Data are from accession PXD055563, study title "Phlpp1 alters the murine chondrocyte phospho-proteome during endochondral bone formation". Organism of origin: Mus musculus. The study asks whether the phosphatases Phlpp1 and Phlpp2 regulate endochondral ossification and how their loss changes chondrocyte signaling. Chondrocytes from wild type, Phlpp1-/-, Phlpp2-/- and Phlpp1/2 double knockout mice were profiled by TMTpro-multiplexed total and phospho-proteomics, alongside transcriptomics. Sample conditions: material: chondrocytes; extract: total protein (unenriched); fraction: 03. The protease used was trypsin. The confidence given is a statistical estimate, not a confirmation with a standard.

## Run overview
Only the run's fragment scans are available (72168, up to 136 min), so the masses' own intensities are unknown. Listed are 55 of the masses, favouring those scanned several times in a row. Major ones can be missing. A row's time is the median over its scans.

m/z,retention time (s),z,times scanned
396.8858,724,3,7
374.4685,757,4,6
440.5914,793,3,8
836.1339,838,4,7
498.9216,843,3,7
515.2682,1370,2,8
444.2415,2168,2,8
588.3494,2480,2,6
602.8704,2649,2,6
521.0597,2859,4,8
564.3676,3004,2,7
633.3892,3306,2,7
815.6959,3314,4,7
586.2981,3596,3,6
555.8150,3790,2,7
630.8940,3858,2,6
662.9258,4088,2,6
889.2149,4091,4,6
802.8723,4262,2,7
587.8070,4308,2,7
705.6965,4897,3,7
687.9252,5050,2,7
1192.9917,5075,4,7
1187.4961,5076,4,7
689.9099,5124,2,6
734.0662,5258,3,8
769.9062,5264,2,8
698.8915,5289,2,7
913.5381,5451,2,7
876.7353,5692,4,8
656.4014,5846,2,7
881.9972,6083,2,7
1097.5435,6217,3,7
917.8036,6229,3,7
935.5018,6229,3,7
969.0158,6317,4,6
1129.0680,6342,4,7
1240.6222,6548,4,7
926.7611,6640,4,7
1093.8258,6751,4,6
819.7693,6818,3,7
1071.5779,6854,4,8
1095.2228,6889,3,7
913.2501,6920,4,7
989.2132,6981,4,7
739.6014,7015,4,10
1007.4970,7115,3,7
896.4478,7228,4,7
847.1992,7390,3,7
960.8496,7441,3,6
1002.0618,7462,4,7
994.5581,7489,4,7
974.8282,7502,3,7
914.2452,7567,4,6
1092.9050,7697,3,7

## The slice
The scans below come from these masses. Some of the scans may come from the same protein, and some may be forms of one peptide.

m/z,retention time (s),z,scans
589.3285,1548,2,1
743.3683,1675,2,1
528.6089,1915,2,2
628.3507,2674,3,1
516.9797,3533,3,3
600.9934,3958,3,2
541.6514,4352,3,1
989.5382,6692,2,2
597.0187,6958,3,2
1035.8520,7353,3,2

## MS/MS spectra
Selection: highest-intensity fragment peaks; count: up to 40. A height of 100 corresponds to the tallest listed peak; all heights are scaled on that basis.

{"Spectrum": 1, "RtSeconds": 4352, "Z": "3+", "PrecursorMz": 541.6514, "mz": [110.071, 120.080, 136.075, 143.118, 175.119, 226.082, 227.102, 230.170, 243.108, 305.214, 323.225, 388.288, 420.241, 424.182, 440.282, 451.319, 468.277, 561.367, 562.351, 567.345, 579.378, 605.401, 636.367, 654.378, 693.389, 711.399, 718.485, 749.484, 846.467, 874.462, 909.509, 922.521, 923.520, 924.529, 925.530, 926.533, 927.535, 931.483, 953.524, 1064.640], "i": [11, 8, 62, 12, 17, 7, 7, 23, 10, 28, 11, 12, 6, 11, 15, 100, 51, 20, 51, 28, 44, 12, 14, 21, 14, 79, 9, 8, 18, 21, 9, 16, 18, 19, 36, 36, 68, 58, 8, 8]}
Leading candidate: [TMTpro]-YVSGYGLQK[TMTpro], 99%
Source protein: GPI-anchor transamidase component PIGT (Pigt, Q8BXQ2)
Annotated peaks:
mz,ion
451.319,y1
579.378,y2
749.484,y4
468.277,b1
567.345,b2
654.378,b3
711.399,b4
874.462,b5
931.483,b6
561.367,y2-H2O
562.351,y2-NH3
636.367,b3-H2O
693.389,b4-H2O
440.282,a1
846.467,a5
136.075,Imm-Y
305.214,intact tag

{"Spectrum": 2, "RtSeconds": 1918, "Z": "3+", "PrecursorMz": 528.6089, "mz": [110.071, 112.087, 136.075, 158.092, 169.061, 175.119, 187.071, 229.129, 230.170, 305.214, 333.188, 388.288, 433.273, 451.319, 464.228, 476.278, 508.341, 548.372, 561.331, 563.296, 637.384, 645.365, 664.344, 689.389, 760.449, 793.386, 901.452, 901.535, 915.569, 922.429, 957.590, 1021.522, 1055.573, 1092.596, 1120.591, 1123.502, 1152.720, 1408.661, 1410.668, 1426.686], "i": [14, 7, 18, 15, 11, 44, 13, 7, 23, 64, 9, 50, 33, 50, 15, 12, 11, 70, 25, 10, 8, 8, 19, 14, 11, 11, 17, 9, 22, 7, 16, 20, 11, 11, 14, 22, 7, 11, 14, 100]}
Leading candidate: [TMTpro]-RSNEETVMSAR, 99%
Source protein: Nuclear speckle splicing regulatory protein 1 (Nsrp1, Q5NCR9)
Annotated peaks:
mz,ion
175.119,y1
333.188,y3
464.228,y4
563.296,y5
664.344,y6
793.386,y7
922.429,y8
1123.502,y10
1021.522,b6
1120.591,b7
158.092,y1-NH3
229.129,y2-NH3
645.365,b3-NH3
1092.596,a7
112.087,Imm-R-NH3
305.214,intact tag

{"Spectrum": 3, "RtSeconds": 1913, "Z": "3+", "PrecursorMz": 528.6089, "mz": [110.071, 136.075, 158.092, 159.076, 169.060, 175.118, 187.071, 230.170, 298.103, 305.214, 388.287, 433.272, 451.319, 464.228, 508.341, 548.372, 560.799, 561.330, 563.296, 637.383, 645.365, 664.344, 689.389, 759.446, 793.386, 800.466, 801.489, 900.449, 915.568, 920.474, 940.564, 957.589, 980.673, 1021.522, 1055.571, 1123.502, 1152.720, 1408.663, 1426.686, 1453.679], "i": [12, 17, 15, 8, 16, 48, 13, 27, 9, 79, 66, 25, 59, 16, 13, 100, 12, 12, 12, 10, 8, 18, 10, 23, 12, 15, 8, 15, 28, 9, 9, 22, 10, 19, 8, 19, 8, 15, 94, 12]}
Same precursor as scan 2 and at about the same time. Recurring here: scan 2's b6, y1, y4, y5, y6, y7 and y10.
Leading candidate: [TMTpro]-RSNEETVMSAR, 99%
Source protein: Nuclear speckle splicing regulatory protein 1 (Nsrp1, Q5NCR9)
Annotated peaks:
mz,ion
175.118,y1
464.228,y4
563.296,y5
664.344,y6
793.386,y7
1123.502,y10
920.474,b5
1021.522,b6
560.799,b7²⁺
158.092,y1-NH3
645.365,b3-NH3
305.214,intact tag

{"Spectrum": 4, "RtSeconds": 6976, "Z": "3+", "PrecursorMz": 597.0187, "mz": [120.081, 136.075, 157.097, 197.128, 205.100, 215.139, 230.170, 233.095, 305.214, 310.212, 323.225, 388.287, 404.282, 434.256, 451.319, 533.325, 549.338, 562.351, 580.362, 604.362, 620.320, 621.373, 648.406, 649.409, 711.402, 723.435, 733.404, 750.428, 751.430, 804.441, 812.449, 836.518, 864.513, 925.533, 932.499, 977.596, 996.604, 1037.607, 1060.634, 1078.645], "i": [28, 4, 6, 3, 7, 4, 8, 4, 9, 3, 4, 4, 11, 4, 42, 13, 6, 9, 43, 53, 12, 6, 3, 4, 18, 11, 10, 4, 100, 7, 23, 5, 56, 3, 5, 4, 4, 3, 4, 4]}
Leading candidate: [TMTpro]-VEAFLITMEK[TMTpro], 99%
Source protein: Insulin-degrading enzyme (Ide, Q9JHR7)
Annotated peaks:
mz,ion
451.319,y1
580.362,y2
711.402,y3
812.449,y4
925.533,y5
404.282,b1
533.325,b2
604.362,b3
751.430,b4
864.513,b5
977.596,b6
1078.645,b7
562.351,y2-H2O
1060.634,b7-H2O
723.435,a4
836.518,a5
197.128,IT-H2O internal
205.100,TM-CO internal
215.139,IT internal
233.095,TM internal
120.081,Imm-F
305.214,intact tag

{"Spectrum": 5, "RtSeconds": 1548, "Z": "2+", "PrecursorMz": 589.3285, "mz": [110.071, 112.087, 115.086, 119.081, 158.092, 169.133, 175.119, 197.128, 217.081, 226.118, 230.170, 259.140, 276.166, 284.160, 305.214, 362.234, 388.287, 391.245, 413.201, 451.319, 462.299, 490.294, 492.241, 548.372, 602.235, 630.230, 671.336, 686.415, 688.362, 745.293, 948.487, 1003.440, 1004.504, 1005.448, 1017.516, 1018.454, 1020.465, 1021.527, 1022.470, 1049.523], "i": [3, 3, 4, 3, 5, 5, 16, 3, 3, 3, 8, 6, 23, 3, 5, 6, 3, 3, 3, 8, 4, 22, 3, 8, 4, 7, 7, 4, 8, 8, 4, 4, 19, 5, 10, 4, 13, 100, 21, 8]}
Leading candidate: [TMTpro]-GQPVSETR, 99%
Source protein: Threonylcarbamoyladenosine tRNA methylthiotransferase (Cdkal1, Q91WE6)
Annotated peaks:
mz,ion
175.119,y1
276.166,y2
492.241,y4
688.362,y6
362.234,b1
490.294,b2
686.415,b4
158.092,y1-NH3
259.140,y2-NH3
671.336,y6-NH3
462.299,a2
284.160,PVS internal
413.201,PVSE internal
112.087,Imm-R-NH3
305.214,intact tag

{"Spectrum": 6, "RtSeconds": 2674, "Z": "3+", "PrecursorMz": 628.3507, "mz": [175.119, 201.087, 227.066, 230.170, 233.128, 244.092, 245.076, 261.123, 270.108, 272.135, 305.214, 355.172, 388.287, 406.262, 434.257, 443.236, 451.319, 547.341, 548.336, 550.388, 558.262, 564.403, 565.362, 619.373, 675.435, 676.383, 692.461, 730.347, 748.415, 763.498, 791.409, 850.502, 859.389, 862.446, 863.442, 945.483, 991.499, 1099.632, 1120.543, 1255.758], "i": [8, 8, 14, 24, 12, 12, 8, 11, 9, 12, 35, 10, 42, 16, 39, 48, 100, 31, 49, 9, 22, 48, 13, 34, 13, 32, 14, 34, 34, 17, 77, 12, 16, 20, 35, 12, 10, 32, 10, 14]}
Leading candidate: K[TMTpro]DAEDQEAQLK[TMTpro], 99%
Source protein: Nuclear migration protein nudC (Nudc, O35685)
Annotated peaks:
mz,ion
451.319,y1
564.403,y2
692.461,y3
763.498,y4
548.336,b2
619.373,b3
748.415,b4
863.442,b5
991.499,b6
1120.543,b7
675.435,y3-NH3
305.214,intact tag

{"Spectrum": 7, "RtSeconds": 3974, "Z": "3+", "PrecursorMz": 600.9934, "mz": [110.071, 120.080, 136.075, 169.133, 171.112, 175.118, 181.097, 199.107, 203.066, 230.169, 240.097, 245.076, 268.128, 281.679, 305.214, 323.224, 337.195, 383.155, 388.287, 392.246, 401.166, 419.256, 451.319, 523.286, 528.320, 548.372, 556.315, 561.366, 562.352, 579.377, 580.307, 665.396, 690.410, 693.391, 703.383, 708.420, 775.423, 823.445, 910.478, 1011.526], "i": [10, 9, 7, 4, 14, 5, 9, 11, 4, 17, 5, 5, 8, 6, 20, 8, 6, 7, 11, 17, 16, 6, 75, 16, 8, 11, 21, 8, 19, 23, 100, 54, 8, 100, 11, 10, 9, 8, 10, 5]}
Leading candidate: [TMTpro]-SMGLPTSDEQK[TMTpro], 99%
Source protein: Nuclear migration protein nudC (Nudc, O35685)
Annotated peaks:
mz,ion
451.319,y1
579.377,y2
708.420,y3
823.445,y4
910.478,y5
1011.526,y6
392.246,b1
523.286,b2
580.307,b3
693.391,b4
561.366,y2-H2O
562.352,y2-NH3
281.679,y2-NH3²⁺
690.410,y3-H2O
665.396,a4
171.112,GL internal
181.097,PT-H2O internal
199.107,PT internal
203.066,SD internal
245.076,DE internal
401.166,PTSD internal
305.214,intact tag

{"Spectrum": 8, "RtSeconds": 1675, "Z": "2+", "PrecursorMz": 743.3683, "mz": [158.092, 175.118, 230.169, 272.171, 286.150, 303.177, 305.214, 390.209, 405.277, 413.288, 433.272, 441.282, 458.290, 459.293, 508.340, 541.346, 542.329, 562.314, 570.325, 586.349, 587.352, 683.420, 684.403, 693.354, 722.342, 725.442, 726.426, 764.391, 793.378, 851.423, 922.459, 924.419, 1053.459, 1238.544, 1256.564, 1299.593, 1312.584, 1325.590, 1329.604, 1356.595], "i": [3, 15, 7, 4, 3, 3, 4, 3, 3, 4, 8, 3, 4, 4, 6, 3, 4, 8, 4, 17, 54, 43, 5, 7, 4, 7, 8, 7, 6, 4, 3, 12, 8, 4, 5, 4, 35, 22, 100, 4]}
Leading candidate: [TMTpro]-QEMASASSSQR, 99%
Source protein: Heterogeneous nuclear ribonucleoprotein A1 (Hnrnpa1, P49312)
Annotated peaks:
mz,ion
175.118,y1
303.177,y2
390.209,y3
722.342,y7
793.378,y8
924.419,y9
1053.459,y10
433.272,b1
562.314,b2
693.354,b3
764.391,b4
851.423,b5
922.459,b6
158.092,y1-NH3
286.150,y2-NH3
405.277,a1
305.214,intact tag

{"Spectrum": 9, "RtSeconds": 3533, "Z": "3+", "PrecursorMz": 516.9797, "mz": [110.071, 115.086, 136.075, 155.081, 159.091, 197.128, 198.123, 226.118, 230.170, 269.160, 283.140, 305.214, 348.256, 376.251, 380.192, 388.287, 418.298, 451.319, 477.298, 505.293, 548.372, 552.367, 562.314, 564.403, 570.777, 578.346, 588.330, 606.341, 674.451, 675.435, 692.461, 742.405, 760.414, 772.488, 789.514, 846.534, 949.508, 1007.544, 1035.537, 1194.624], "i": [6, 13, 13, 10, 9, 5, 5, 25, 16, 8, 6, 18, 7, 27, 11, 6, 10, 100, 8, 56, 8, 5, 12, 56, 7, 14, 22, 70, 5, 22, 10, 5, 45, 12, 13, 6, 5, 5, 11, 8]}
Leading candidate: [TMTpro]-AETPGPQIK[TMTpro], 99%
Source protein: Nuclear migration protein nudC (Nudc, O35685)
Annotated peaks:
mz,ion
451.319,y1
564.403,y2
692.461,y3
789.514,y4
846.534,y5
376.251,b1
505.293,b2
606.341,b3
760.414,b5
674.451,y3-H2O
675.435,y3-NH3
772.488,y4-NH3
588.330,b3-H2O
742.405,b5-H2O
348.256,a1
477.298,a2
578.346,a3
155.081,PG internal
198.123,PQ-CO internal
226.118,PQ internal
283.140,GPQ internal
380.192,PGPQ internal
305.214,intact tag

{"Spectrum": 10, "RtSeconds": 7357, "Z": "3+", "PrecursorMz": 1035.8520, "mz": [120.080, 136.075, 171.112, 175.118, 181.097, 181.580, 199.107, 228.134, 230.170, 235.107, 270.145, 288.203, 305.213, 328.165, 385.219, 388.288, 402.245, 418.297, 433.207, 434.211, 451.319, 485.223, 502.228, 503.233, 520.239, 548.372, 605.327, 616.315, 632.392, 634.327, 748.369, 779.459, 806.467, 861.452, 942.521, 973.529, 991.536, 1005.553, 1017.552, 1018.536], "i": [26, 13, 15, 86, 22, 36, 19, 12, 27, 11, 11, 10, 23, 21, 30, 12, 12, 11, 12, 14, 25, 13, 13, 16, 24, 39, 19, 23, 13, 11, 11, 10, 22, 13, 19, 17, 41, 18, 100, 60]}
Leading candidate: [TMTpro]-IVDFYPEDTNALQTFSIPTMEVDR, 60%
Source protein: Nuclear receptor 2C2-associated protein (Nr2c2ap, Q3TV70), if the peptide is right
Annotated peaks:
mz,ion
175.118,y1
418.297,b1
632.392,b3
779.459,b4
942.521,b5
120.080,Imm-F
136.075,Imm-Y
305.213,intact tag

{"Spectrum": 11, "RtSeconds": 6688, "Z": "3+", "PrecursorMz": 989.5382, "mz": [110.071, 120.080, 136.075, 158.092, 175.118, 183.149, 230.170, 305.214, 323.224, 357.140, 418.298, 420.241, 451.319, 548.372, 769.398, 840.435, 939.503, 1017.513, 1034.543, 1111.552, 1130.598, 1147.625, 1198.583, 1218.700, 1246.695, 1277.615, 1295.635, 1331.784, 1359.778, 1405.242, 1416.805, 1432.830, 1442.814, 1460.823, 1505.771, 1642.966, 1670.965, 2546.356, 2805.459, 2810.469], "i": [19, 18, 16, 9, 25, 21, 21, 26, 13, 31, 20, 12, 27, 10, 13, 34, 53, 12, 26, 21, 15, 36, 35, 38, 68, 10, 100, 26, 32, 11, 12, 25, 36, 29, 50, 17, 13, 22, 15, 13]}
Leading candidate: [TMTpro]-DSLREELVITPLPSGDVAATFQFR as its M+1 isotope, 99%
Source protein: GPI-anchor transamidase component PIGT (Pigt, Q8BXQ2)
Annotated peaks:
mz,ion
175.118,y1
769.398,y6
840.435,y7
939.503,y8
1111.552,y10
1198.583,y11
1295.635,y12
1505.771,y14
2546.356,y23
420.241,b1
1034.543,b6
1147.625,b7
1246.695,b8
1359.778,b9
1460.823,b10
1670.965,b12
158.092,y1-NH3
1277.615,y12-H2O
1017.513,b6-NH3
1130.598,b7-NH3
1442.814,b10-H2O
1218.700,a8
1331.784,a9
1432.830,a10
1642.966,a12
357.140,PSGD internal
120.080,Imm-F
305.214,intact tag

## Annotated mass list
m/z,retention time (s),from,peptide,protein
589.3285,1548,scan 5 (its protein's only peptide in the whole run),[TMTpro]-GQPVSETR,Cdkal1 (rests on one peptide)
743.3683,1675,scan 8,[TMTpro]-QEMASASSSQR,Hnrnpa1
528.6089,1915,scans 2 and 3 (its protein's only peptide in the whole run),[TMTpro]-RSNEETVMSAR,Nsrp1 (rests on one peptide)
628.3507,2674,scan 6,K[TMTpro]DAEDQEAQLK[TMTpro],Nudc
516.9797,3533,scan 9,[TMTpro]-AETPGPQIK[TMTpro],Nudc
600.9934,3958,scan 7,[TMTpro]-SMGLPTSDEQK[TMTpro],Nudc
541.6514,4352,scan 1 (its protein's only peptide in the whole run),[TMTpro]-YVSGYGLQK[TMTpro],Pigt (rests on one peptide)
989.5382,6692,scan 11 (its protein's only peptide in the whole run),[TMTpro]-DSLREELVITPLPSGDVAATFQFR as its M+1 isotope,Pigt (rests on one peptide)
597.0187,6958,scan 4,[TMTpro]-VEAFLITMEK[TMTpro],Ide
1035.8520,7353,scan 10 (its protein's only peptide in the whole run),[TMTpro]-IVDFYPEDTNALQTFSIPTMEVDR (uncertain),"Nr2c2ap, if the peptide is right (rests on one peptide)"

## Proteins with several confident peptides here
- Scans 1 and 11: 2 peptides of GPI-anchor transamidase component PIGT (Pigt, Q8BXQ2). These scans cover residues 32-55 and 361-369 of its 582 residues.
- Scans 6, 7 and 9: 3 peptides of Nuclear migration protein nudC (Nudc, O35685). These scans cover residues 97-105, 123-133 and 299-309 of its 332 residues.